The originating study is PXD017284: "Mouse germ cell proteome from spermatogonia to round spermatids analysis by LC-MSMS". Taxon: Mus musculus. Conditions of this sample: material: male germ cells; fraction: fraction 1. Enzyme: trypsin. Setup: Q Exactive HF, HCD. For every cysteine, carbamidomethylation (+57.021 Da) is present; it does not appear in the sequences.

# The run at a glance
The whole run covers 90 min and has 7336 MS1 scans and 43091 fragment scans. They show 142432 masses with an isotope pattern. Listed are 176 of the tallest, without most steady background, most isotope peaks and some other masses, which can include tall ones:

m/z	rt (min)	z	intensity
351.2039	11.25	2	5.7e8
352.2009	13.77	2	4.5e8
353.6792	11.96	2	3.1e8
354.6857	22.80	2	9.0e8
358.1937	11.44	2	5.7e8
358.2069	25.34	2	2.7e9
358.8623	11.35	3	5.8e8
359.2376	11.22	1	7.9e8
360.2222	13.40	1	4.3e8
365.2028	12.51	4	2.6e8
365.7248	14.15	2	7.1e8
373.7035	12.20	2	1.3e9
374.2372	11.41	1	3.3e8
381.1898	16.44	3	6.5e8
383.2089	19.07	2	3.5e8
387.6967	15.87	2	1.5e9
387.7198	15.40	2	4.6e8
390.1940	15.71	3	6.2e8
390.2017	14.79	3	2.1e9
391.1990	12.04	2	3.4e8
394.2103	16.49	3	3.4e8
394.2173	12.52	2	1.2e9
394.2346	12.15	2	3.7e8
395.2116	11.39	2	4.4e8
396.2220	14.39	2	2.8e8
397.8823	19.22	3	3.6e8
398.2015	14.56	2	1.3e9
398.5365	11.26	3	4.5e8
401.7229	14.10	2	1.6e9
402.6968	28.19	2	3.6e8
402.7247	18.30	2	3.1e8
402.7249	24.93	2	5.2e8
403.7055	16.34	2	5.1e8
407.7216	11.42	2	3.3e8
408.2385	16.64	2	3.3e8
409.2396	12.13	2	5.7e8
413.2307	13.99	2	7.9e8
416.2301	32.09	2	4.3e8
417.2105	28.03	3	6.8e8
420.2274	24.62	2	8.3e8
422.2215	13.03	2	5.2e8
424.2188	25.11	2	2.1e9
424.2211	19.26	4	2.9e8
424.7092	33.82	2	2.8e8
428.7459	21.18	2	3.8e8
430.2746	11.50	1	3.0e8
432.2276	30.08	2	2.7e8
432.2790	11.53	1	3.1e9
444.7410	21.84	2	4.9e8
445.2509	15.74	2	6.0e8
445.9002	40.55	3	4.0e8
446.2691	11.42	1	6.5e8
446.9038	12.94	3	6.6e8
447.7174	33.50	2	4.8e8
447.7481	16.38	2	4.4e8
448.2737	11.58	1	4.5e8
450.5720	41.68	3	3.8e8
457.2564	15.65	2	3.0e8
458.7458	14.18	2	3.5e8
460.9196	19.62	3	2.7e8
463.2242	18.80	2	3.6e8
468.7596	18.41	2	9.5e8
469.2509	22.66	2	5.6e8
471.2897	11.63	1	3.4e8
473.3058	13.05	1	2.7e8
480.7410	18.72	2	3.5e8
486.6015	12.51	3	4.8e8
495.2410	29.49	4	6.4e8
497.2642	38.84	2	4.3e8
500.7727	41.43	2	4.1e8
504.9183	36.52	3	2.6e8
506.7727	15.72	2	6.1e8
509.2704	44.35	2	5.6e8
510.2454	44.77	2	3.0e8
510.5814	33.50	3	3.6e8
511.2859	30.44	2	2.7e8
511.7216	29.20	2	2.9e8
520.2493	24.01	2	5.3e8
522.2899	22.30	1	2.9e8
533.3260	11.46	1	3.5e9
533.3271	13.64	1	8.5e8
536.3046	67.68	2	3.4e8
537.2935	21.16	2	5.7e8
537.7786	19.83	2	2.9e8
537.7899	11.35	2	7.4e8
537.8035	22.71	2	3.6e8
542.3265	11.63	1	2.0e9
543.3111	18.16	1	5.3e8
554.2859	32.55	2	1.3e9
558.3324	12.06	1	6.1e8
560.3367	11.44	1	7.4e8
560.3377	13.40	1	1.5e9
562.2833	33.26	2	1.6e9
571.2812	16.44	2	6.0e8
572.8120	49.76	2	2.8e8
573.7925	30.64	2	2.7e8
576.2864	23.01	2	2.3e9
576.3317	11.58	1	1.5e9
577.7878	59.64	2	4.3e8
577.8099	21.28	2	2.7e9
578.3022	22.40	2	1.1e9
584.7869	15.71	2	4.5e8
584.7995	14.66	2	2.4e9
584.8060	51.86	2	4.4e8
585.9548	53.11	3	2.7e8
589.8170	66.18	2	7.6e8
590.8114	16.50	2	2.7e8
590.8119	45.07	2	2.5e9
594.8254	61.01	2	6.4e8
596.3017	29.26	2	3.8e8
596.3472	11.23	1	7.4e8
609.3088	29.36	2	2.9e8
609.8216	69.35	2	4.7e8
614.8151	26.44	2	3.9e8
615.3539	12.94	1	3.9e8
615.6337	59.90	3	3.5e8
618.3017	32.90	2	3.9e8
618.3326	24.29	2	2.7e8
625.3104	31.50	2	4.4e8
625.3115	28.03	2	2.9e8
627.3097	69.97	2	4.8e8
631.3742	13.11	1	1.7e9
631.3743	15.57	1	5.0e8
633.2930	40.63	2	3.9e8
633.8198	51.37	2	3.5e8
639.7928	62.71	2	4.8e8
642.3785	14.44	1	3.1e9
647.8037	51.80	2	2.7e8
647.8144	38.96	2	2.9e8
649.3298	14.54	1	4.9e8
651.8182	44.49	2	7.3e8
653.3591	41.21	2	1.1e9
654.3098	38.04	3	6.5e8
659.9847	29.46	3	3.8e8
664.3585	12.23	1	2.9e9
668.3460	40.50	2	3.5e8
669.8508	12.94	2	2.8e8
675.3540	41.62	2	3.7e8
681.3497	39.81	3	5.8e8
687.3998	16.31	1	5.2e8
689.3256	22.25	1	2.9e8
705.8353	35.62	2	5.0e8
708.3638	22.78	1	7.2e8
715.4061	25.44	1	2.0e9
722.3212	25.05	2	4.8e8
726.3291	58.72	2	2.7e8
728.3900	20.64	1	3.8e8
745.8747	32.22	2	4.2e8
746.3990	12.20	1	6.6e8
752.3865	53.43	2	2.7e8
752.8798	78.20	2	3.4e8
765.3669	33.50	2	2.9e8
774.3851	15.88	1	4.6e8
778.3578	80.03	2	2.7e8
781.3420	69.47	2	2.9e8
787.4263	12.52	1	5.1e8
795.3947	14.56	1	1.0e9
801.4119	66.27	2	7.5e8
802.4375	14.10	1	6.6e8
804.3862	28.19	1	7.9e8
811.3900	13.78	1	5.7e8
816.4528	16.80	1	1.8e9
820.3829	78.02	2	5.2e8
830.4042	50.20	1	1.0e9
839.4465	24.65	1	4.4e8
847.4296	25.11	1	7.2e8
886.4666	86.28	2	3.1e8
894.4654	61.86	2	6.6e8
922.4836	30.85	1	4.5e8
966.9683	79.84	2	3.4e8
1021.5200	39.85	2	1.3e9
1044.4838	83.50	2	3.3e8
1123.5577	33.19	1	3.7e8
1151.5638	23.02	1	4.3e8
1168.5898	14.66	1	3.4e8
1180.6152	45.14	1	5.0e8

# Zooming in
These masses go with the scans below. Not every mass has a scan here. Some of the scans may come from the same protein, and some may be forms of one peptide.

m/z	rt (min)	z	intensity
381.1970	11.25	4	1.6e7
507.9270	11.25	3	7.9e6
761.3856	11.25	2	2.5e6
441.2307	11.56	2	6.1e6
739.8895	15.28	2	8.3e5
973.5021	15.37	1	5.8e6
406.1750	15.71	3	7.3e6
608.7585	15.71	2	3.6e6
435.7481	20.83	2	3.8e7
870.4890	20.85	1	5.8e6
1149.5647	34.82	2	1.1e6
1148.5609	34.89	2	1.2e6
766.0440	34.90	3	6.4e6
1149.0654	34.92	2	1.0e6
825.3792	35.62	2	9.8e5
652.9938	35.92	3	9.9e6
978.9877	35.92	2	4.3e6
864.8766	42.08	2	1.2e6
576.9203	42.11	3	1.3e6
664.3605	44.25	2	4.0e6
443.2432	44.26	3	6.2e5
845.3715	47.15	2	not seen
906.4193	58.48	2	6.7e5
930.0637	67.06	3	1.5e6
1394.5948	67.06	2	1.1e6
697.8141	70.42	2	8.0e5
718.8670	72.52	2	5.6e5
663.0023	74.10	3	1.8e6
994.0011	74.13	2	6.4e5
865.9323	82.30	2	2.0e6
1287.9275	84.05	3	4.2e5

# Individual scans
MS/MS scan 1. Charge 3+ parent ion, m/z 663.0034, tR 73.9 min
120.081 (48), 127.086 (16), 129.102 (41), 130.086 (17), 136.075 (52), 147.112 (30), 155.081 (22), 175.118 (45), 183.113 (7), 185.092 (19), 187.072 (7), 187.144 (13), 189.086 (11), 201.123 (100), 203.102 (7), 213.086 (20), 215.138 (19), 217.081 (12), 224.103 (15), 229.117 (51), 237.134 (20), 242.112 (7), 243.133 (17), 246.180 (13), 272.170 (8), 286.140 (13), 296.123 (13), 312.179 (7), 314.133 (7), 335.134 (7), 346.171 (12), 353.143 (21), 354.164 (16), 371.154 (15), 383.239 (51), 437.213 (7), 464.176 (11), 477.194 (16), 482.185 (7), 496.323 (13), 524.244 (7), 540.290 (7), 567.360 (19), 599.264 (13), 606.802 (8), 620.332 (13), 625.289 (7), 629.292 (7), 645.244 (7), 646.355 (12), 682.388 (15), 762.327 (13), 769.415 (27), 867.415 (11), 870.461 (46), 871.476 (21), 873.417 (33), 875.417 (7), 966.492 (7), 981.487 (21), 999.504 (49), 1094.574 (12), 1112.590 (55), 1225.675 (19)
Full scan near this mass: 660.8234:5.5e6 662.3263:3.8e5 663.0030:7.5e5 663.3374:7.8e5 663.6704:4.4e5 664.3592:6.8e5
Best candidate: VEGPSEYILETSDALHVK
Est. probability: 0.99
From: SH2B adapter protein 1 (Sh2b1, Q91ZM2)
Peak labels: y1 +K at 147.112, y2 +V at 246.180, y3 +H at 383.239, y4 +L at 496.323, y5 +A at 567.360, y6 +D at 682.388, y7 +S at 769.415, y8 +T at 870.461, y9 +E at 999.504, y10 +L at 1112.590, y11 +I at 1225.675, b2 +VE at 229.117, b3 +G at 286.140, b6 +PSE at 599.264, b7 +Y at 762.327, b8 +I at 875.417, y1-H2O at 129.102, y1-NH3 at 130.086, y9-H2O at 981.487, y10-H2O at 1094.574, a2 at 201.123, int GP-CO at 127.086, int GP at 155.081, int PS at 185.092, int EG at 187.072, int TS at 189.086, int LE-CO at 215.138, int SE at 217.081, int GPS-H2O at 224.103, int HV at 237.134, int GPS at 242.112, int LE at 243.133, int PSE-H2O at 296.123, int PSE at 314.133, int EGPS at 371.154, int DALH at 437.213, int PSEY at 477.194, imm Y at 136.075

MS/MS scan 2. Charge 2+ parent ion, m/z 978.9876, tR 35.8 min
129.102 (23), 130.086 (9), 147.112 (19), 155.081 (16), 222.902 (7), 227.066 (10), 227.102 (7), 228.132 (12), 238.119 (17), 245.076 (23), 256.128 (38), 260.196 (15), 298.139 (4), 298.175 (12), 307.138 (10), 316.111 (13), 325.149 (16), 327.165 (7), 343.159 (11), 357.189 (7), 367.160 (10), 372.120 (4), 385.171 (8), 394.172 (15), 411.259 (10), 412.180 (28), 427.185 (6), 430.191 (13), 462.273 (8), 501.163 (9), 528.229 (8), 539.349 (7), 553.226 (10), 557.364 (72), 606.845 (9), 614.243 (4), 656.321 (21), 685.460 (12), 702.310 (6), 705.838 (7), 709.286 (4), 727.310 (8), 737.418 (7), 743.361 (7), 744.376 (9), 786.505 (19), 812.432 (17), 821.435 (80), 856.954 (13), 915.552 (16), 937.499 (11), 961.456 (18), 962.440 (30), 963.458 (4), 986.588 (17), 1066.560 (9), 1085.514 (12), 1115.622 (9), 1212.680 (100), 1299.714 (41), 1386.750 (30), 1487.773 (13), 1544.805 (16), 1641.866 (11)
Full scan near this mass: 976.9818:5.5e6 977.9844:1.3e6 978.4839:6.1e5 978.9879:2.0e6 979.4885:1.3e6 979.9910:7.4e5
Best candidate: EDAPGTSSPEAETKPSLLK
Est. probability: 0.99
From: Zinc finger CW-type PWWP domain protein 1 (Zcwpw1, Q6IR42)
Peak labels: y1 +K at 147.112, y2 +L at 260.196, y5 +PSL at 557.364, y6 +K at 685.460, y7 +T at 786.505, y8 +E at 915.552, y9 +A at 986.588, y10 +E at 1115.622, y11 +P at 1212.680, y11^2+ at 606.845, y12 +S at 1299.714, y13 +S at 1386.750, y14 +T at 1487.773, y15 +G at 1544.805, y16 +P at 1641.866, y16^2+ at 821.435, y17^2+ +A at 856.954, b2 +ED at 245.076, b3 +A at 316.111, y1-H2O at 129.102, y1-NH3 at 130.086, y5-H2O at 539.349, y16-H2O^2+ at 812.432, b2-H2O at 227.066, b6-H2O at 553.226, int PG at 155.081, int PE at 227.102, int PGT-H2O at 238.119, int PGT at 256.128, int PEA at 298.139, int PSL at 298.175, int APGT at 327.165, int PGTS at 343.159, int SPEA at 385.171, int PSLL at 411.259, int PGTSS at 430.191, int PEAET at 528.229, int PEAETK at 656.321

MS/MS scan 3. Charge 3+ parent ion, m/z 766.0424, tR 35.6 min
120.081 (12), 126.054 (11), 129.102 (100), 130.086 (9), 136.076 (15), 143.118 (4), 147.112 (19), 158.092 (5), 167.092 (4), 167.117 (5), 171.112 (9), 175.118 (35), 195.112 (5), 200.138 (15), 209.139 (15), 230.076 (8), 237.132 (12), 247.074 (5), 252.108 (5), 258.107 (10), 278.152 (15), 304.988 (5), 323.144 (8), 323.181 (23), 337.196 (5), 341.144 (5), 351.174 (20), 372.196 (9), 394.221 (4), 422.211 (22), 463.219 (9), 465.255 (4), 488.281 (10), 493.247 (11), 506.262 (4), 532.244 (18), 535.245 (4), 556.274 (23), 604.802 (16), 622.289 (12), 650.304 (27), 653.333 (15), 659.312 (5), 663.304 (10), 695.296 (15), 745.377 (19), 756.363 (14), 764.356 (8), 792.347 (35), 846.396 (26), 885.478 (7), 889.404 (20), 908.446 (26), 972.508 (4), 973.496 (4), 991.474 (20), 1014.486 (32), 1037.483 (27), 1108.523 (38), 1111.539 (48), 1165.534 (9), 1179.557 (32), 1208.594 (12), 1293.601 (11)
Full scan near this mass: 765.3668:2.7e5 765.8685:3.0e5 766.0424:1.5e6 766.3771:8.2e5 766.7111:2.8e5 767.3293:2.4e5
Best candidate: AKPPPGGEQEPPPPAPQDVEMK
Est. probability: 0.90
From: 26S proteasome non-ATPase regulatory subunit 3 (Psmd3, P14685)
Peak labels: y1 +K at 147.112, y2 +M at 278.152, y4 +VE at 506.262, y7 +PQD at 846.396, y9 +PA at 1014.486, y10 +P at 1111.539, y10^2+ at 556.274, y11 +P at 1208.594, y11^2+ at 604.802, b2 +AK at 200.138, b10 at 991.474, y1-H2O at 129.102, y1-NH3 at 130.086, int PQD at 341.144, int PPPGGE at 535.245

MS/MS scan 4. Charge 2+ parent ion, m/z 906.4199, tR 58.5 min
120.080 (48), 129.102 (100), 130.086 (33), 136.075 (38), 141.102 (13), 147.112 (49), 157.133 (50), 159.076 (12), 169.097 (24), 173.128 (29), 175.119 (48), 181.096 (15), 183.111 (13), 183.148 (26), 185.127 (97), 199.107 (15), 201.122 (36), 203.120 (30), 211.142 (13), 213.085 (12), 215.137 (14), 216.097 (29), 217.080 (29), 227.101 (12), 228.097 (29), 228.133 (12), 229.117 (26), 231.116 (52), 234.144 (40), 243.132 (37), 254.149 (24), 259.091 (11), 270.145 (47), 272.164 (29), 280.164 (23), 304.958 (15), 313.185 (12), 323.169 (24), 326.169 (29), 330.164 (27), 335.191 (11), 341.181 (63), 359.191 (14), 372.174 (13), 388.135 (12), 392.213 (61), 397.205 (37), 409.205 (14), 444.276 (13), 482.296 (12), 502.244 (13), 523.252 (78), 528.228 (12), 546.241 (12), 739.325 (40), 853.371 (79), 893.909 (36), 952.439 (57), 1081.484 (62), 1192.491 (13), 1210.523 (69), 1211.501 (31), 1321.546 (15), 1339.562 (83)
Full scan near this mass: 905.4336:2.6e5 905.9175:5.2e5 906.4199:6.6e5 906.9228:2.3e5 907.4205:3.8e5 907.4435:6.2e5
Best candidate: IASSLEEEVNSEMGTSK as its M+1 isotope
Est. probability: 0.99
From: Zinc finger CW-type PWWP domain protein 1 (Zcwpw1, Q6IR42)
Peak labels: y1 +K at 147.112, y2 +S at 234.144, y3 +T at 335.191, y4 +G at 392.213, y5 +M at 523.252, y7 +SE at 739.325, y8 +N at 853.371, y9 +V at 952.439, y10 +E at 1081.484, y11 +E at 1210.523, y12 +E at 1339.562, b2 +IA at 185.127, b4 +SS at 359.191, y1-H2O at 129.102, y1-NH3 at 130.086, y12-H2O at 1321.546, b3-H2O at 254.149, b4-H2O at 341.181, a2 at 157.133, int AS at 159.076, int SL-CO at 173.128, int SL-H2O at 183.111, int SL at 201.122, int LE-CO at 215.137, int SE at 217.080, int EV at 229.117, int LE at 243.132, int EE at 259.091, int SLE at 330.164, int LEE at 372.174, int EEE at 388.135

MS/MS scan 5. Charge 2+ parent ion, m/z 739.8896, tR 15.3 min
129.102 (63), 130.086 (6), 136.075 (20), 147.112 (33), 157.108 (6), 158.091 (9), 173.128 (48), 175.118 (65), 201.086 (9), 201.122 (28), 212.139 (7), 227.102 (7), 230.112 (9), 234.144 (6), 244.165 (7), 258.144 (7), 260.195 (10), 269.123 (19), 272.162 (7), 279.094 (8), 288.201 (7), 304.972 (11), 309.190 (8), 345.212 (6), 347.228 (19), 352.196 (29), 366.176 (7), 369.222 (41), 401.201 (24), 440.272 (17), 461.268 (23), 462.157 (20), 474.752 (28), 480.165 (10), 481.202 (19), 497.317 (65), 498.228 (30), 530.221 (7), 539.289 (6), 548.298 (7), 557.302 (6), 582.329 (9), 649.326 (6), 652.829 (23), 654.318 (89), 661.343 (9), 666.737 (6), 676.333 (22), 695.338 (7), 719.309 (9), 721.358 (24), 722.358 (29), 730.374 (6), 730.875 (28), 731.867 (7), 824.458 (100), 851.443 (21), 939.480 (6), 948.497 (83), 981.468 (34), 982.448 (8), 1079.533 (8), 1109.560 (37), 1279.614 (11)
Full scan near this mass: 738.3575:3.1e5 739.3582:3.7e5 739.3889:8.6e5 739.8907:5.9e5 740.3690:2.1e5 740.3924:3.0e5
Best candidate: GVPERDPTEKPPR as its M+1 isotope
Est. probability: 0.99
From: Cytoplasmic 60S subunit biogenesis factor ZNF622 (Znf622, Q91VY9)
Peak labels: y1 +R at 175.118, y3 +PP at 369.222, y4 +K at 497.317, y7 +PTE at 824.458, y8 +D at 939.480, y9^2+ +R at 548.298, y11^2+ +PE at 661.343, b5 at 539.289, b6 +D at 654.318, b9 +PTE at 981.468, b10 +K at 1109.560, y1-H2O at 157.108, y1-NH3 at 158.091, y3-NH3 at 352.196, y11-NH3^2+ at 652.829, a2 at 129.102, parent-H2O^2+ at 730.374, parent-NH3^2+ at 730.875, int PE at 227.102, int EK at 258.144, int PERD at 498.228

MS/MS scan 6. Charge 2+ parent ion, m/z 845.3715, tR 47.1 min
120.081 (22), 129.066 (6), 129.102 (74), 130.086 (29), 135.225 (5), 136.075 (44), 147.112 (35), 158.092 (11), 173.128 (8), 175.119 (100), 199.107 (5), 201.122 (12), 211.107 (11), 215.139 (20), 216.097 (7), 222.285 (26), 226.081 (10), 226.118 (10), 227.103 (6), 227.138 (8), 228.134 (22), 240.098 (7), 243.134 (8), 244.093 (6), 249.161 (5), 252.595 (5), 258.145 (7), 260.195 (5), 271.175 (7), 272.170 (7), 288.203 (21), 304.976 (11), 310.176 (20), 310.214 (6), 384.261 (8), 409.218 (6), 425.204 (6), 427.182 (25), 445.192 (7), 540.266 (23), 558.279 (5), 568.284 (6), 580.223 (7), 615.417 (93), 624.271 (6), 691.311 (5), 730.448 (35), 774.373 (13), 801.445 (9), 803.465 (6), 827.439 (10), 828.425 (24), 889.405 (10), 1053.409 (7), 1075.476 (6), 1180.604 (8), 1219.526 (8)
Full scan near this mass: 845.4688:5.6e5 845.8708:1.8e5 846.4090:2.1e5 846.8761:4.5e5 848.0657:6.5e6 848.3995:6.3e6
Best candidate: VQNEGSWN(deam)SYVDYK
Est. probability: 0.98
From: Sorting nexin-11 (Snx11, Q91WL6)
Peak labels: y1 +K at 147.112, y2 +Y at 310.176, y3 +D at 425.204, y6 +SYV at 774.373, y7 +N(deam) at 889.405, y7^2+ at 445.192, y8 +W at 1075.476, y10 +GS at 1219.526, b2 +VQ at 228.134, y1-H2O at 129.102, y1-NH3 at 130.086, b2-NH3 at 211.107, imm Y at 136.075

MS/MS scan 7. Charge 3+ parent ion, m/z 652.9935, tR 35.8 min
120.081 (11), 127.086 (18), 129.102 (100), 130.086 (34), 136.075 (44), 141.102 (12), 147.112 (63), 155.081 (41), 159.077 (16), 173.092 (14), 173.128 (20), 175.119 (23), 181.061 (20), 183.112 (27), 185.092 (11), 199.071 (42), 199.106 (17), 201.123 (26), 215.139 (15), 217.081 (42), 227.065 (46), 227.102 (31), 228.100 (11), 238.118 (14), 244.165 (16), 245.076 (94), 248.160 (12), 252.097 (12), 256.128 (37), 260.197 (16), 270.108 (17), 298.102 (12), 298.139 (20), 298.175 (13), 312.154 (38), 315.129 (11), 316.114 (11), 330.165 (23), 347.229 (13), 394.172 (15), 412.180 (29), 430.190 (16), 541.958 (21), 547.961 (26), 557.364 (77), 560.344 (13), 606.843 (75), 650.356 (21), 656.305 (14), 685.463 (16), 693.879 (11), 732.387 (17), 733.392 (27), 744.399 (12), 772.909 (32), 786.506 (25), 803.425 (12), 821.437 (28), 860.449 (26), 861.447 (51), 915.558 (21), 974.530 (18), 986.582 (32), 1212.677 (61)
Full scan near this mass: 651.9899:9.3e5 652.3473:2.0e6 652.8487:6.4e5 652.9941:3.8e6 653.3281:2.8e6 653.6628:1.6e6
Same neutral mass as scan 2, in a different charge state and at about the same time. Recurring here: that scan's y5, y6, y7, y8, y9, y11, y11^2+ and y16^2+.
Best candidate: EDAPGTSSPEAETKPSLLK
Est. probability: 0.99
From: Zinc finger CW-type PWWP domain protein 1 (Zcwpw1, Q6IR42)
Peak labels: y1 +K at 147.112, y2 +L at 260.197, y5 +PSL at 557.364, y6 +K at 685.463, y7 +T at 786.506, y8 +E at 915.558, y9 +A at 986.582, y11 +PE at 1212.677, y11^2+ at 606.843, y12^2+ +S at 650.356, y13^2+ +S at 693.879, y14^2+ +T at 744.399, y15^2+ +G at 772.909, y16^2+ +P at 821.437, y16^3+ at 547.961, b2 +ED at 245.076, b3 +A at 316.114, y1-H2O at 129.102, y1-NH3 at 130.086, b2-H2O at 227.065, b3-H2O at 298.102, a2 at 217.081, int PG-CO at 127.086, int PG at 155.081, int GT at 159.077, int SL-CO at 173.128, int SL-H2O at 183.112, int SP at 185.092, int PE-CO at 199.106, int SL at 201.123, int PE at 227.102, int PGT-H2O at 238.118, int PGT at 256.128, int PEA at 298.139, int PSL at 298.175, int PGTSS at 430.190

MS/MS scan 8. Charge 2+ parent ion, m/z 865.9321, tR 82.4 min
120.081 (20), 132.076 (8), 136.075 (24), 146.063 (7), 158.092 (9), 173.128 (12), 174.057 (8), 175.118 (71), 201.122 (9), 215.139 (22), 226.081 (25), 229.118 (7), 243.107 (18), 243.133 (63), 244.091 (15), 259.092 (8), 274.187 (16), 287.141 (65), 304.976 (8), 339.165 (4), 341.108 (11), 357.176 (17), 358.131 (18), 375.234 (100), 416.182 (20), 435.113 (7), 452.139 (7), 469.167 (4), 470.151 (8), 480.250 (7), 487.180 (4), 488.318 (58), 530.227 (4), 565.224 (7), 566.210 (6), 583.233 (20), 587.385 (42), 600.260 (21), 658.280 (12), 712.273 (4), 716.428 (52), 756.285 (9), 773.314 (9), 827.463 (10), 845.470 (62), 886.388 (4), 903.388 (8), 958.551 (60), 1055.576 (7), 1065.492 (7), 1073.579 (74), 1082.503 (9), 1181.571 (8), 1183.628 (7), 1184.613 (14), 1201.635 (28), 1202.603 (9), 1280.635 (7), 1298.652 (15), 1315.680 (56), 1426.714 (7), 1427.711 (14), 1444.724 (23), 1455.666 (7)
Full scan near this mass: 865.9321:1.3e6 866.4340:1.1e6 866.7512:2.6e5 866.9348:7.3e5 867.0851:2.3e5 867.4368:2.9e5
Best candidate: (+26)-M(ox)LENQDLEEVITVR
Est. probability: 0.80
Alternatives: something else [0.20]
From: Sorting nexin-11 (Snx11, Q91WL6), if the peptide is right
Peak labels: y1 +R at 175.118, y2 +V at 274.187, y3 +T at 375.234, y4 +I at 488.318, y5 +V at 587.385, y6 +E at 716.428, y7 +E at 845.470, y8 +L at 958.551, y9 +D at 1073.579, y10 +Q at 1201.635, y11 +N at 1315.680, y12 +E at 1444.724, b1 +(+26)-M(ox) at 174.057, b2 +L at 287.141, b3 +E at 416.182, b4 +N at 530.227, b5 +Q at 658.280, b6 +D at 773.314, b7 +L at 886.388, y1-NH3 at 158.092, y7-H2O at 827.463, y9-H2O at 1055.576, y10-H2O at 1183.628, y10-NH3 at 1184.613, y11-NH3 at 1298.652, y12-H2O at 1426.714, b6-NH3 at 756.285, a1 at 146.063, int TV-CO at 173.128, int TV at 201.122, int IT at 215.139, int EN-H2O at 226.081, int DL at 229.118, int NQ at 243.107, int LE at 243.133, int EN at 244.091, int EE at 259.092, int LEN-H2O at 339.165, int LEN at 357.176, int ENQD at 487.180

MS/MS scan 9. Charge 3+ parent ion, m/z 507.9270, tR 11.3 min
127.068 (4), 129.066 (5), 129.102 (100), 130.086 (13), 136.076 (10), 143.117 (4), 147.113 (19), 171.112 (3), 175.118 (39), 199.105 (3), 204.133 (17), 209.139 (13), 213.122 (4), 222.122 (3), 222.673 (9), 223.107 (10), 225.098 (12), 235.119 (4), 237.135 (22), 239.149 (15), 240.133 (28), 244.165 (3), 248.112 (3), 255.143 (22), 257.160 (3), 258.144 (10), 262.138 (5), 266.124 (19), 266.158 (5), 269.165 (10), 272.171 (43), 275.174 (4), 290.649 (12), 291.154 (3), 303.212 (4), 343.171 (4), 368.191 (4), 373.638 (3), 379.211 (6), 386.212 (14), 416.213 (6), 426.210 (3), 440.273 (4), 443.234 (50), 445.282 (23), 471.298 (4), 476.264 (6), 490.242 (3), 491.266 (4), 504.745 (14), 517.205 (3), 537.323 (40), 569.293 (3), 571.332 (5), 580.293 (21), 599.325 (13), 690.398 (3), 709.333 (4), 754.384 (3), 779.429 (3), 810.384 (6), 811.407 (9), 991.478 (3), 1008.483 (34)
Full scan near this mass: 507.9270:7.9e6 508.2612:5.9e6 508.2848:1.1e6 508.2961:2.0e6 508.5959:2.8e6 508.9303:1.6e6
Best candidate: KEQKPTTEHGPNR
Est. probability: 0.98
From: Zinc finger CW-type PWWP domain protein 1 (Zcwpw1, Q6IR42)
Peak labels: y1 +R at 175.118, y3 +PN at 386.212, y4 +G at 443.234, y4^2+ at 222.122, y5 +H at 580.293, y5^2+ at 290.649, y6 +E at 709.333, y7 +T at 810.384, y9 +PT at 1008.483, y9^2+ at 504.745, b2 +KE at 258.144, y4-NH3 at 426.210, b2-H2O at 240.133, b3-H2O at 368.191

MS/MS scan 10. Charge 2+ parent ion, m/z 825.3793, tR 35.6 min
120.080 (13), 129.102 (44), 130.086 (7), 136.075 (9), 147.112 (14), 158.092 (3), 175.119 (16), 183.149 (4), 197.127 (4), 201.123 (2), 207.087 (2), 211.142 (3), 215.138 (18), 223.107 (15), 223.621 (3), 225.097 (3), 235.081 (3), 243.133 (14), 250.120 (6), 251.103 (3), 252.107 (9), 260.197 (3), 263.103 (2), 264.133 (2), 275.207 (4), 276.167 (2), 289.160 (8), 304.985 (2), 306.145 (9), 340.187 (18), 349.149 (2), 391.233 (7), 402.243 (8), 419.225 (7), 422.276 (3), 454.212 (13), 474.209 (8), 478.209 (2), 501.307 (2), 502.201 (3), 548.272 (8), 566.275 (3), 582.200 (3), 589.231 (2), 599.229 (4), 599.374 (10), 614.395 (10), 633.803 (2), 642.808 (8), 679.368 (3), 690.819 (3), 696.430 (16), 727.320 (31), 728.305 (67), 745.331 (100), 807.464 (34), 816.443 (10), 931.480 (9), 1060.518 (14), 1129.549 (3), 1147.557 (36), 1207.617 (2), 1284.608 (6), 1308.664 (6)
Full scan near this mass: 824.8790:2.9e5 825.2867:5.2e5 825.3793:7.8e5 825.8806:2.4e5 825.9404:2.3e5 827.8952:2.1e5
Best candidate: SYNHSEDSDLVLGGR as its M+1 isotope
Est. probability: 0.99
From: Fanconi anemia group A protein homolog (Fanca, Q9JL70)
Peak labels: y1 +R at 175.119, y3 +GG at 289.160, y4 +L at 402.243, y5 +V at 501.307, y6 +L at 614.395, y8 +SD at 816.443, y9 +D at 931.480, y10 +E at 1060.518, y11 +S at 1147.557, y12 +H at 1284.608, y12^2+ at 642.808, b2 +SY at 251.103, b4 +NH at 502.201, b5 +S at 589.231, y1-NH3 at 158.092, y11-H2O at 1129.549, y12-H2O^2+ at 633.803, y13-H2O^2+ at 690.819, a2 at 223.107, a4 at 474.209, imm Y at 136.075

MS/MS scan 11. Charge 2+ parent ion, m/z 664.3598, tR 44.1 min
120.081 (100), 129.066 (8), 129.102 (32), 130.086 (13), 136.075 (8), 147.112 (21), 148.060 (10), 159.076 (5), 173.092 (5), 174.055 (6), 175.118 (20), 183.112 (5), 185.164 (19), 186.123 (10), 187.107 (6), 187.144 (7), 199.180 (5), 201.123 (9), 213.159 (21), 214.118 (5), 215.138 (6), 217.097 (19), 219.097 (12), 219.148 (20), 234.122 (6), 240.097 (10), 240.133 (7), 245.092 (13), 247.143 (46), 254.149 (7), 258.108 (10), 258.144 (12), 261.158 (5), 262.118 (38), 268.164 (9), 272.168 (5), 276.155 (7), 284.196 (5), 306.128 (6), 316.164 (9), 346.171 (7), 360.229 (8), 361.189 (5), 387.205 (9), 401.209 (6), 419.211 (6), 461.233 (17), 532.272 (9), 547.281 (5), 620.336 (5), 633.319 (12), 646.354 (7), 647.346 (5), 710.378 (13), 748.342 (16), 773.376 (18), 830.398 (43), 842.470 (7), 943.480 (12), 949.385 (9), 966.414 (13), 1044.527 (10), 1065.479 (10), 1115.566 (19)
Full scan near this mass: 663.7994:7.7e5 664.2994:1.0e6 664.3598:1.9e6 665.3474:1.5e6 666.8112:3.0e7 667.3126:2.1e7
Best candidate: VLATLGPEESVGR
Est. probability: 0.99
From: Fanconi anemia group A protein homolog (Fanca, Q9JL70)
Peak labels: y1 +R at 175.118, y5 at 547.281, y7 +PE at 773.376, y8 +G at 830.398, y9 +L at 943.480, y10 +T at 1044.527, y11 +A at 1115.566, b2 +VL at 213.159, b3 +A at 284.196, y4-NH3 at 401.209, a2 at 185.164, int LGP at 268.164

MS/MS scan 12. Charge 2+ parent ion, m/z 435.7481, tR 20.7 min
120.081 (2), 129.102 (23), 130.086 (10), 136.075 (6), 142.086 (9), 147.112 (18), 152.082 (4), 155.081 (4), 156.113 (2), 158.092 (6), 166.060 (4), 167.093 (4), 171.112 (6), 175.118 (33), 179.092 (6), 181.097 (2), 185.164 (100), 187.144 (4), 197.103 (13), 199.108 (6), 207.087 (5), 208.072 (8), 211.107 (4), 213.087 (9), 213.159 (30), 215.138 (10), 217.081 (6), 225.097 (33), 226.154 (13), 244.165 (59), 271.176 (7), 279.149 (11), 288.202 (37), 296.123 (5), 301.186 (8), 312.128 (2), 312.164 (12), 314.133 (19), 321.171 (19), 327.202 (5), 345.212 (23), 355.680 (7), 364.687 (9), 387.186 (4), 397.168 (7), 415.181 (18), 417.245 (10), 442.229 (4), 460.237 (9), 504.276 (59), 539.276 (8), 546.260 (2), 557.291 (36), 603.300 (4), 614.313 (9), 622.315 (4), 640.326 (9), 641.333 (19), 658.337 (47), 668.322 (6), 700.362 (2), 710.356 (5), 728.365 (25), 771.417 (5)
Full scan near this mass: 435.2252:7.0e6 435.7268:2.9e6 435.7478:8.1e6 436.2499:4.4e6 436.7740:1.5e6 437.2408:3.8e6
Best candidate: VITPDTPK
Est. probability: 0.99
From: Zinc finger CW-type PWWP domain protein 1 (Zcwpw1, Q6IR42)
Peak labels: y1 +K at 147.112, y2 +P at 244.165, y3 +T at 345.212, y4 +D at 460.237, y5 +P at 557.291, y5^2+ at 279.149, y6 +T at 658.337, y7 +I at 771.417, b2 +VI at 213.159, y1-H2O at 129.102, y1-NH3 at 130.086, y2-H2O at 226.154, y3-H2O at 327.202, y4-H2O at 442.229, y5-H2O at 539.276, y6-H2O at 640.326, a2 at 185.164, int TP-CO at 171.112, int TP-H2O at 181.097, int IT-CO at 187.144, int TP at 199.108, int PD at 213.087, int IT at 215.138, int DT at 217.081, int TPD-H2O at 296.123, int TPD at 314.133, int TPDT at 415.181

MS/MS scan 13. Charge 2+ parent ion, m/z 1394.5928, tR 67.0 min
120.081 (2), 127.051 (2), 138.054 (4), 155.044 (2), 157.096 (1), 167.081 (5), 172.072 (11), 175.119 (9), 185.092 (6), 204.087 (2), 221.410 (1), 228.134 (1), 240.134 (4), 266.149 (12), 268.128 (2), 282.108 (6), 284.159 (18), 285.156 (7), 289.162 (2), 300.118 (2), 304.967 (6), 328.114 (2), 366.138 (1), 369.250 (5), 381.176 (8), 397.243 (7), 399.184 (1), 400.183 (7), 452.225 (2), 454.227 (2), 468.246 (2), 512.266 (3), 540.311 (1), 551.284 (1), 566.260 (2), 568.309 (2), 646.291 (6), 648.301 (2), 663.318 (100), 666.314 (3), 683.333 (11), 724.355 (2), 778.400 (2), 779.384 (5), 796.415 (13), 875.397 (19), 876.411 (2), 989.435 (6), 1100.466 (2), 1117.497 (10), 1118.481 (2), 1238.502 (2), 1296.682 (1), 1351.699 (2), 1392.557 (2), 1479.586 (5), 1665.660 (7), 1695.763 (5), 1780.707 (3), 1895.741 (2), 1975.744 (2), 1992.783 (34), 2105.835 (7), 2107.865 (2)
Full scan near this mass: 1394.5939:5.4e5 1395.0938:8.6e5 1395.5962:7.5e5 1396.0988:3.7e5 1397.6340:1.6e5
Best candidate: GNIDPSVLPDDWSCDQNPDPNYNR
Est. probability: 0.99
From: Zinc finger CW-type PWWP domain protein 1 (Zcwpw1, Q6IR42)
Peak labels: y1 +R at 175.119, y2 +N at 289.162, y3 +Y at 452.225, y4 +N at 566.260, y5 +P at 663.318, y7 +PD at 875.397, y8 +N at 989.435, y9 +Q at 1117.497, y11 +CD at 1392.557, y12 +S at 1479.586, y13 +W at 1665.660, y14 +D at 1780.707, y15 +D at 1895.741, y16 +P at 1992.783, y17 +L at 2105.835, b2 +GN at 172.072, b3 +I at 285.156, b4 +D at 400.183, b7 +PSV at 683.333, b8 +L at 796.415, y5-NH3 at 646.291, y9-NH3 at 1100.466, y16-NH3 at 1975.744, b2-NH3 at 155.044, b3-NH3 at 268.128, b7-NH3 at 666.314, b8-H2O at 778.400, b8-NH3 at 779.384, b19-H2O at 2107.865, int PS-CO at 157.096, int PS-H2O at 167.081, int PS at 185.092, int NI at 228.134, int PSV-H2O at 266.149, int DPS-H2O at 282.108, int PSV at 284.159, int DPS at 300.118, int PDD at 328.114, int PSVL at 397.243, int DPSV at 399.184

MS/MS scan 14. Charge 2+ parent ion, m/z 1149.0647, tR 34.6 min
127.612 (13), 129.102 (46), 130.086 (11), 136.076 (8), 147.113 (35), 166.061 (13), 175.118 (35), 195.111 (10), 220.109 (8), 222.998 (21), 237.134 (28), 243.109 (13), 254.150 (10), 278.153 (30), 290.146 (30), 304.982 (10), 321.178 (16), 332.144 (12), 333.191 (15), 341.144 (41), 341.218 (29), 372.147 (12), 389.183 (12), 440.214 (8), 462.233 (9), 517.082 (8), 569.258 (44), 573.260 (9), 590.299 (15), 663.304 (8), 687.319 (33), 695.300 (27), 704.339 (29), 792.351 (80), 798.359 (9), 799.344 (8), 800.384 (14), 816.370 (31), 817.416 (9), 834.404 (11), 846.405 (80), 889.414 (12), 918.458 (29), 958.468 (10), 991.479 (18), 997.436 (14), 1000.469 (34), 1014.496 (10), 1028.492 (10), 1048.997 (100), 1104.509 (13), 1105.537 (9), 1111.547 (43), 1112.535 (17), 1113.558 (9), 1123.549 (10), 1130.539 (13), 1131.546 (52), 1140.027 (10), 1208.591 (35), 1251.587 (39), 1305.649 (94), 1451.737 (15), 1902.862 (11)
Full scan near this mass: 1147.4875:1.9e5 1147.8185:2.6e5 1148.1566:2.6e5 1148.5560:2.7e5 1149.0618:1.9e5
Best candidate: AKPPPGGEQEPPPPAPQDVEMK as its M+1 isotope
Est. probability: 0.90
From: 26S proteasome non-ATPase regulatory subunit 3 (Psmd3, P14685)
Peak labels: y1 +K at 147.113, y2 +M at 278.153, y7 at 846.405, y9 +PA at 1014.496, y10 +P at 1111.547, y11 +P at 1208.591, y12 +P at 1305.649, y18 at 1902.862, y19^2+ +P at 1000.469, y20^2+ +P at 1048.997, b10 at 991.479, y1-H2O at 129.102, y1-NH3 at 130.086, y3-H2O at 389.183, int PQD at 341.144, int PQDV at 440.214, int PQDVE at 569.258

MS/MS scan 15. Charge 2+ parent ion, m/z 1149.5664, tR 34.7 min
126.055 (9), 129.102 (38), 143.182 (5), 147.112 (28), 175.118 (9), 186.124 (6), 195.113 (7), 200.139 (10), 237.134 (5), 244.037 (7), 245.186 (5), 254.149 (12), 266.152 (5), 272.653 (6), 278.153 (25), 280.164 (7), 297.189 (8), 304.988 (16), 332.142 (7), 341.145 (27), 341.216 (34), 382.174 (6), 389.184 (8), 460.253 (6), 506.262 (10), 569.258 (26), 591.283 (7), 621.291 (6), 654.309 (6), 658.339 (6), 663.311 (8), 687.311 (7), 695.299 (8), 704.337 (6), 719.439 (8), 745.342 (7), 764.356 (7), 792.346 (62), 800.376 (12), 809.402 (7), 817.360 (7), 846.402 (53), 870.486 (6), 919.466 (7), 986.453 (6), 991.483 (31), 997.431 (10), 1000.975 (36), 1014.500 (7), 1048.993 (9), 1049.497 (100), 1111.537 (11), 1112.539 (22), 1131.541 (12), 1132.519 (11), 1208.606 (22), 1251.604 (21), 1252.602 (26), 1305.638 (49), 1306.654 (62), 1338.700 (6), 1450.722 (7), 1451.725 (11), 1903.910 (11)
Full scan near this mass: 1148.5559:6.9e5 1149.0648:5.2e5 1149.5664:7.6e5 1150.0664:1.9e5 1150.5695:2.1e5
Best candidate: AKPPPGGEQEPPPPAPQDVEMK as its M+2 isotope
Est. probability: 0.99
From: 26S proteasome non-ATPase regulatory subunit 3 (Psmd3, P14685)
Peak labels: y1 +K at 147.112, y2 +M at 278.153, y4 +VE at 506.262, y5 +D at 621.291, y7 +PQ at 846.402, y9 +PA at 1014.500, y10 +P at 1111.537, y11 +P at 1208.606, y12 +P at 1305.638, y20^2+ at 1048.993, b2 +AK at 200.139, b3 +P at 297.189, b10 at 991.483, b15 at 1450.722, y1-H2O at 129.102, y3-H2O at 389.184, b3-NH3 at 280.164, b20-H2O^2+ at 1000.975, int PQD at 341.145, int PPPPA at 460.253, int PQDVE at 569.258, y20^2+ 13C at 1049.497, y10 13C at 1112.539, b15 13C at 1451.725

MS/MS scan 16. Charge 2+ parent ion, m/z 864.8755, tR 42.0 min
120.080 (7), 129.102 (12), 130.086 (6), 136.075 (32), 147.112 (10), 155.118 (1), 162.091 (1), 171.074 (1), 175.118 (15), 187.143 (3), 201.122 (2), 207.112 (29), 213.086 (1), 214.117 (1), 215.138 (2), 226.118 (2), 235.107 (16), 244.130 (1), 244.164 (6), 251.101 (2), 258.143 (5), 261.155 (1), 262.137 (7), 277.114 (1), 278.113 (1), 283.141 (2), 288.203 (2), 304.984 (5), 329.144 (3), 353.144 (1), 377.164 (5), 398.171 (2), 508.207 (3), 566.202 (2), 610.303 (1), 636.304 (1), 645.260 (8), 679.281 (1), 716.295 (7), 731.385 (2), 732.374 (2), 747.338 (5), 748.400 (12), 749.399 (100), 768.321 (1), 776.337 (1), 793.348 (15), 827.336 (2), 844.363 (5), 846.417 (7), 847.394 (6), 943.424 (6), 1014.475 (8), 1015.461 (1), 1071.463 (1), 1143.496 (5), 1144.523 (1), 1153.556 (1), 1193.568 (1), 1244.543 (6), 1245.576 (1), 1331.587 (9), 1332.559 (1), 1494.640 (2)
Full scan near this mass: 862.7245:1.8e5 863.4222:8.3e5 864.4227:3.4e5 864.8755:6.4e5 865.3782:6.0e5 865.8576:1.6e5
Best candidate: SFYSTEAVQAHMN(deam)DK
Est. probability: 0.99
From: Cytoplasmic 60S subunit biogenesis factor ZNF622 (Znf622, Q91VY9)
Peak labels: y1 +K at 147.112, y2 +D at 262.137, y3 +N(deam) at 377.164, y4 +M at 508.207, y5 +H at 645.260, y6 +A at 716.295, y7 +Q at 844.363, y8 +V at 943.424, y9 +A at 1014.475, y10 +E at 1143.496, y11 +T at 1244.543, y12 +S at 1331.587, y13 +Y at 1494.640, b2 +SF at 235.107, b3 +Y at 398.171, y1-H2O at 129.102, y1-NH3 at 130.086, y2-H2O at 244.130, y7-NH3 at 827.336, b7-H2O at 768.321, a2 at 207.112, int YS at 251.101, imm F at 120.080, imm Y at 136.075

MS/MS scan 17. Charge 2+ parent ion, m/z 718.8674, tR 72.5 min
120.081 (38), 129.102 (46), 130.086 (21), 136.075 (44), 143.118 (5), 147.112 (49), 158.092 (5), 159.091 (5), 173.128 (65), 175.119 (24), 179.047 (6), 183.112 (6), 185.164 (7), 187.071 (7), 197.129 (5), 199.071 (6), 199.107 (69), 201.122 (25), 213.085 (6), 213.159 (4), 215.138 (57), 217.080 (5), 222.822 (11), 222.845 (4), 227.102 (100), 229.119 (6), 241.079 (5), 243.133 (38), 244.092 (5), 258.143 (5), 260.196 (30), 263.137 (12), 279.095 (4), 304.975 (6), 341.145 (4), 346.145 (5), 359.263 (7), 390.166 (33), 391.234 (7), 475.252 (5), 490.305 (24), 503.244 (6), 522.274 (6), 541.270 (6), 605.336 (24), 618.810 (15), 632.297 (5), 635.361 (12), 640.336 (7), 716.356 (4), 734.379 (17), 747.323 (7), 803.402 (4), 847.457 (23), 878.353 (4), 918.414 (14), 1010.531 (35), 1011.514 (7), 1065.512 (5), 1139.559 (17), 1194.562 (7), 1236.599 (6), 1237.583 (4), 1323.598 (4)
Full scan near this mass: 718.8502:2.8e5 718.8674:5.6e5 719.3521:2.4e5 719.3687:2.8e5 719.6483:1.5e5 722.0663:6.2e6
Best candidate: SLPEYLEN(deam)MVIK
Est. probability: 0.99
From: THO complex subunit 1 (Thoc1, Q8R3N6)
Peak labels: y1 +K at 147.112, y2 +I at 260.196, y3 +V at 359.263, y4 +M at 490.305, y5 +N(deam) at 605.336, y6 +E at 734.379, y7 +L at 847.457, y8 +Y at 1010.531, y9 +E at 1139.559, y10 +P at 1236.599, y10^2+ at 618.810, b2 +SL at 201.122, y1-H2O at 129.102, y1-NH3 at 130.086, y6-H2O at 716.356, b2-H2O at 183.112, a2 at 173.128, int N(deam)MV at 346.145, int PEY at 390.166, imm Y at 136.075

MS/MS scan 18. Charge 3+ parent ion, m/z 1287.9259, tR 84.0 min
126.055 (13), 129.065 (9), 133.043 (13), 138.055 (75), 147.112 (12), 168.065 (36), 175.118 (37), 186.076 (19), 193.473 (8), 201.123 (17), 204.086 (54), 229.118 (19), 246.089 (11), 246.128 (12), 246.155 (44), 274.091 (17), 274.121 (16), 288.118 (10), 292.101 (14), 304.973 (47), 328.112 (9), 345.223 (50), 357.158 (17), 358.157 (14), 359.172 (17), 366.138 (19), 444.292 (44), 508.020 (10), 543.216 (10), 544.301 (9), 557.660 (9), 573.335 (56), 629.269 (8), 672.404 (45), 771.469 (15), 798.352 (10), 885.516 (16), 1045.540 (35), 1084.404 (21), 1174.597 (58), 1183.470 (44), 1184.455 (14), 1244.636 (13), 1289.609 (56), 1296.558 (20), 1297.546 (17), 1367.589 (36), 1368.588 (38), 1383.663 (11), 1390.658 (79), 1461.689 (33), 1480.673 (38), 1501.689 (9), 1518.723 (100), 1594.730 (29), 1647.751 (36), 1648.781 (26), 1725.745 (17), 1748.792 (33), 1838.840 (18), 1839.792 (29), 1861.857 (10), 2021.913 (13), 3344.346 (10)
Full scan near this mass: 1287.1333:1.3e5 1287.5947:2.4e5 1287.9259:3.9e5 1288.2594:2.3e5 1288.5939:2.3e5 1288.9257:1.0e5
Best candidate: VEEEDDTEHVLALNMLCLTEGATDECNVVEVVAR as its M+2 isotope
Est. probability: 0.99
From: Nucleoplasmin-3 (Npm3, Q9CPP0)
Peak labels: y1 +R at 175.118, y2 +A at 246.155, y3 +V at 345.223, y4 +V at 444.292, y5 +E at 573.335, y6 +V at 672.404, y7 +V at 771.469, y8 +N at 885.516, y9 +C at 1045.540, y10 +E at 1174.597, y11 +D at 1289.609, y12 +T at 1390.658, y13 +A at 1461.689, y14 +G at 1518.723, y15 +E at 1647.751, y16 +T at 1748.792, y18 +CL at 2021.913, b2 +VE at 229.118, b3 +E at 358.157, b9 at 1084.404, b10 +V at 1183.470, b11 +L at 1296.558, b12 +A at 1367.589, b13 +L at 1480.673, b14 +N at 1594.730, b15 +M at 1725.745, b16 +L at 1838.840, y14-NH3 at 1501.689, a2 at 201.123, int GA at 129.065, int NM at 246.089, int LC-CO at 246.128, int LC at 274.121, int TEG at 288.118, int LNM at 359.172, imm C(cam) at 133.043, b12 13C at 1368.588

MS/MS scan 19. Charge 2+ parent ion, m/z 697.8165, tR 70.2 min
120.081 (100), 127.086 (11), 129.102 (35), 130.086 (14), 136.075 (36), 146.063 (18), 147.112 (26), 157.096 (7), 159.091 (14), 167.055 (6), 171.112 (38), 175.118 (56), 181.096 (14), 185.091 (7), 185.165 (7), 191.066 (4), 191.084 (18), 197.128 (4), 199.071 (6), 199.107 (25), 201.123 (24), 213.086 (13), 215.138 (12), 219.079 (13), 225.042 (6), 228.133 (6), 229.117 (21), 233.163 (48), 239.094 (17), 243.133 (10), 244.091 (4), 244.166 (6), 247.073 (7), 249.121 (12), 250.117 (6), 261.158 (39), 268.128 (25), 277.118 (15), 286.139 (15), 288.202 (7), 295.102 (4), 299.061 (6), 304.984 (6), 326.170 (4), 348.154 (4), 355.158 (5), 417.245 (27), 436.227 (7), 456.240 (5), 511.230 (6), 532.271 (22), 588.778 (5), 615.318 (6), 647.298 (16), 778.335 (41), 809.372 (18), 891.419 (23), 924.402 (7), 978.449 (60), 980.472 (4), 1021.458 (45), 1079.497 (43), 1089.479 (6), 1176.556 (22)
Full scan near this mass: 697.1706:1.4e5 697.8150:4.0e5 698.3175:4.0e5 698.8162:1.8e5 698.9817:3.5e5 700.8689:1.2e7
Best candidate: MSPTSLMDDIER
Est. probability: 0.99
From: ELL-associated factor 2 (Eaf2, Q91ZD6)
Peak labels: y1 +R at 175.118, y3 +IE at 417.245, y4 +D at 532.271, y5 +D at 647.298, y6 +M at 778.335, y7 +L at 891.419, y8 +S at 978.449, y9 +T at 1079.497, y10 +P at 1176.556, y10^2+ at 588.778, b2 +MS at 219.079, a2 at 191.084, int SPT-H2O at 268.128, int SPT at 286.139

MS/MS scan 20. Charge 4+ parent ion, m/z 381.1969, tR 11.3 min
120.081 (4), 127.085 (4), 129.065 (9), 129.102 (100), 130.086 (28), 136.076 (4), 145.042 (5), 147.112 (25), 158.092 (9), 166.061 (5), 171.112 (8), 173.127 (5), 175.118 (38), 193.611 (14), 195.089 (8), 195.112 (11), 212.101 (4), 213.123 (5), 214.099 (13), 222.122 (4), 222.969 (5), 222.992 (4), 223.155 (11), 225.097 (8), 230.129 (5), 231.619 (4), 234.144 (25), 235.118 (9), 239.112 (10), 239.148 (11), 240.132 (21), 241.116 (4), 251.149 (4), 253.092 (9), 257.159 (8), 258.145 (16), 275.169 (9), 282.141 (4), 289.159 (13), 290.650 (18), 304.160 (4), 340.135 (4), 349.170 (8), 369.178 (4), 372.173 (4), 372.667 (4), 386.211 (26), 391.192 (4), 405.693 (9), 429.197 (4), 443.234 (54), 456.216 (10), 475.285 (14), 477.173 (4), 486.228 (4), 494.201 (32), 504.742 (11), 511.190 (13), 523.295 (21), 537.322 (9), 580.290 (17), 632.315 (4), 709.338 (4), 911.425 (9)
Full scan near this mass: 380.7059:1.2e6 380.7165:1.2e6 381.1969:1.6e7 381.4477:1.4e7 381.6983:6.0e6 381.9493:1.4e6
Same neutral mass as scan 9, at another charge and at about the same time. Shared peaks include scan 9's b2, y1, y4, y4^2+, y5, y5^2+, y6 and y9^2+.
Best candidate: KEQKPTTEHGPNR
Est. probability: 0.99
From: Zinc finger CW-type PWWP domain protein 1 (Zcwpw1, Q6IR42)
Peak labels: y1 +R at 175.118, y2 +N at 289.159, y3^2+ +P at 193.611, y4 +G at 443.234, y4^2+ at 222.122, y5 +H at 580.290, y5^2+ at 290.650, y6 +E at 709.338, y7^2+ +T at 405.693, y8 +T at 911.425, y8^2+ at 456.216, y9^2+ +P at 504.742, b2 +KE at 258.145, b3 +Q at 386.211, y1-NH3 at 158.092, y5-NH3^2+ at 282.141, b2-H2O at 240.132, b2-NH3 at 241.116, b3-NH3 at 369.178, int PTTE at 429.197

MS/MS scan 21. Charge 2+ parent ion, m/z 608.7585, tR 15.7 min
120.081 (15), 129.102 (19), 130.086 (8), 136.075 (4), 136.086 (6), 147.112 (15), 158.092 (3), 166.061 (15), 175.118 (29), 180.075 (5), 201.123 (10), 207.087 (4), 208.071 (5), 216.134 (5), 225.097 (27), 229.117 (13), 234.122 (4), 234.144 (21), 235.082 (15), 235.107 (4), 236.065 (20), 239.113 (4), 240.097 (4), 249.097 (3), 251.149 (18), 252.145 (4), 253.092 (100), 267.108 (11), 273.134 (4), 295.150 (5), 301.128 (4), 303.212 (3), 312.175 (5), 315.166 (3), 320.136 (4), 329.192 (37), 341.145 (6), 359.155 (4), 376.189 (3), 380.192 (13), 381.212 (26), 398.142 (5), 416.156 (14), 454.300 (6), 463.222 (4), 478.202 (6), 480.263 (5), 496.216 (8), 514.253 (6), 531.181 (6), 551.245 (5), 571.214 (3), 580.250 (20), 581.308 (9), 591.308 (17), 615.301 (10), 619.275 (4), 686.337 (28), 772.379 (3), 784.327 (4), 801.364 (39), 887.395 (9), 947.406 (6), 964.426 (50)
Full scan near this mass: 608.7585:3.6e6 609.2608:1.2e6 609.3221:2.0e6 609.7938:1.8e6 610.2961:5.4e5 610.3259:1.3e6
Best candidate: DHYDATAMHR
Est. probability: 0.99
From: 26S proteasome non-ATPase regulatory subunit 10 (Psmd10, Q9Z2X2)
Peak labels: y1 +R at 175.118, y2 +H at 312.175, y4 +AM at 514.253, y5 +T at 615.301, y6 +A at 686.337, y7 +D at 801.364, y8 +Y at 964.426, y9^2+ +H at 551.245, b2 +DH at 253.092, b3 +Y at 416.156, b4 +D at 531.181, y1-NH3 at 158.092, y2-NH3 at 295.150, y8-NH3 at 947.406, b2-H2O at 235.082, b3-H2O at 398.142, a2 at 225.097, int HY-CO at 273.134, int HY at 301.128, int DATA at 359.155, imm Y at 136.075

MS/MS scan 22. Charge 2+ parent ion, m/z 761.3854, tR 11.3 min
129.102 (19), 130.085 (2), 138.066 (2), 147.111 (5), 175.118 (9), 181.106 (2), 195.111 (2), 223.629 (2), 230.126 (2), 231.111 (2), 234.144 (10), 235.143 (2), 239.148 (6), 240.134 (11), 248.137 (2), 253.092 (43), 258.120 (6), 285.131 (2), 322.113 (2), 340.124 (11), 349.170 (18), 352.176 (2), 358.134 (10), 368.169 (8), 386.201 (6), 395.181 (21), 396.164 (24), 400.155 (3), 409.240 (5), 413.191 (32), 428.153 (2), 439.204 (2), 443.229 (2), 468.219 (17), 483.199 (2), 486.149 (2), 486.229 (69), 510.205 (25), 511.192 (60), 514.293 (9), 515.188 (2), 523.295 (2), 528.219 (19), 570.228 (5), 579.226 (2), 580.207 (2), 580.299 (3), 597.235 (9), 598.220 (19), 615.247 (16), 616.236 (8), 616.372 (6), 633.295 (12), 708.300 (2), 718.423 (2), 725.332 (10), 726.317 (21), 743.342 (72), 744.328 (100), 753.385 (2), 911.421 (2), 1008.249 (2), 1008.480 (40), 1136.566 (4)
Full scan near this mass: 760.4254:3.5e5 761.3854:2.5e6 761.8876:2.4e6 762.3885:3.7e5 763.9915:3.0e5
Same neutral mass as scan 20, at another charge and at about the same time. Shared peaks include that scan's b3, y1, y4, y5 and y8.
Best candidate: KEQKPTTEHGPNR
Est. probability: 0.90
From: Zinc finger CW-type PWWP domain protein 1 (Zcwpw1, Q6IR42)
Peak labels: y1 +R at 175.118, y4 +GPN at 443.229, y5 +H at 580.299, y8 +TTE at 911.421, y9 +P at 1008.480, b3 +KEQ at 386.201, b4 +K at 514.293, b10 at 1136.566, b2-H2O at 240.134

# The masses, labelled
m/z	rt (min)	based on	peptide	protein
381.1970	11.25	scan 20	KEQKPTTEHGPNR	Zcwpw1
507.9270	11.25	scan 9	KEQKPTTEHGPNR	Zcwpw1
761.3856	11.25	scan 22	KEQKPTTEHGPNR	Zcwpw1
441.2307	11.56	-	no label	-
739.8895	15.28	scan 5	GVPERDPTEKPPR as its M+1 isotope	Znf622
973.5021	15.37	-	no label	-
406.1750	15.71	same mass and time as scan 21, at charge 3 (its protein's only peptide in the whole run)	DHYDATAMHR	Psmd10 (rests on one peptide)
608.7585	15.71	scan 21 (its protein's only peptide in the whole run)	DHYDATAMHR	Psmd10 (rests on one peptide)
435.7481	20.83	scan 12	VITPDTPK	Zcwpw1
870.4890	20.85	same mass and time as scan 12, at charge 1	VITPDTPK	Zcwpw1
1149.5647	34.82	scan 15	AKPPPGGEQEPPPPAPQDVEMK as its M+2 isotope	Psmd3
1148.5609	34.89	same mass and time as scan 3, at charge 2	AKPPPGGEQEPPPPAPQDVEMK	Psmd3
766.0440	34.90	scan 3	AKPPPGGEQEPPPPAPQDVEMK	Psmd3
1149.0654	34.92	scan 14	AKPPPGGEQEPPPPAPQDVEMK as its M+1 isotope	Psmd3
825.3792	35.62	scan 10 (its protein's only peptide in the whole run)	SYNHSEDSDLVLGGR as its M+1 isotope	Fanca (rests on one peptide)
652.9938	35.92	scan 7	EDAPGTSSPEAETKPSLLK	Zcwpw1
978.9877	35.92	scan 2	EDAPGTSSPEAETKPSLLK	Zcwpw1
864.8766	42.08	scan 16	SFYSTEAVQAHMN(deam)DK	Znf622
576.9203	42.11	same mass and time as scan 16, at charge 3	SFYSTEAVQAHMN(deam)DK	Znf622
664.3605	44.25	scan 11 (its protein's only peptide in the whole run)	VLATLGPEESVGR	Fanca (rests on one peptide)
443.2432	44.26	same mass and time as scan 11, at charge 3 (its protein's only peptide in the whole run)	VLATLGPEESVGR	Fanca (rests on one peptide)
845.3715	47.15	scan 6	VQNEGSWN(deam)SYVDYK	Snx11
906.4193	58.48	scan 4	IASSLEEEVNSEMGTSK as its M+1 isotope	Zcwpw1
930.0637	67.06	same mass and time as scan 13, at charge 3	GNIDPSVLPDDWSCDQNPDPNYNR	Zcwpw1
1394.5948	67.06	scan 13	GNIDPSVLPDDWSCDQNPDPNYNR	Zcwpw1
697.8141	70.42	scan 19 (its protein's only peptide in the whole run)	MSPTSLMDDIER	Eaf2 (rests on one peptide)
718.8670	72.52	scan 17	SLPEYLEN(deam)MVIK	Thoc1
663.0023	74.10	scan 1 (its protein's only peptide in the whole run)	VEGPSEYILETSDALHVK	Sh2b1 (rests on one peptide)
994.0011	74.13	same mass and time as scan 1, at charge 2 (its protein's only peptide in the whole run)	VEGPSEYILETSDALHVK	Sh2b1 (rests on one peptide)
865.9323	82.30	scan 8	(+26)-M(ox)LENQDLEEVITVR (uncertain)	Snx11, if the peptide is right
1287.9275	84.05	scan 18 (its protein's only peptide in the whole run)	VEEEDDTEHVLALNMLCLTEGATDECNVVEVVAR as its M+2 isotope	Npm3 (rests on one peptide)

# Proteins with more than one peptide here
- Scans 2, 4, 7, 9, 12, 13, 20 and 22: 5 peptides of Zinc finger CW-type PWWP domain protein 1 (Zcwpw1, Q6IR42). These scans cover residues 38-56, 61-73, 151-175 and 263-286 of its 630 residues.
- Scans 5 and 16: 2 peptides of Cytoplasmic 60S subunit biogenesis factor ZNF622 (Znf622, Q91VY9). These scans cover residues 166-178 and 313-327 of its 476 residues.
- Scans 10 and 11: 2 peptides of Fanconi anemia group A protein homolog (Fanca, Q9JL70). These scans cover residues 358-370 and 991-1005 of its 1439 residues.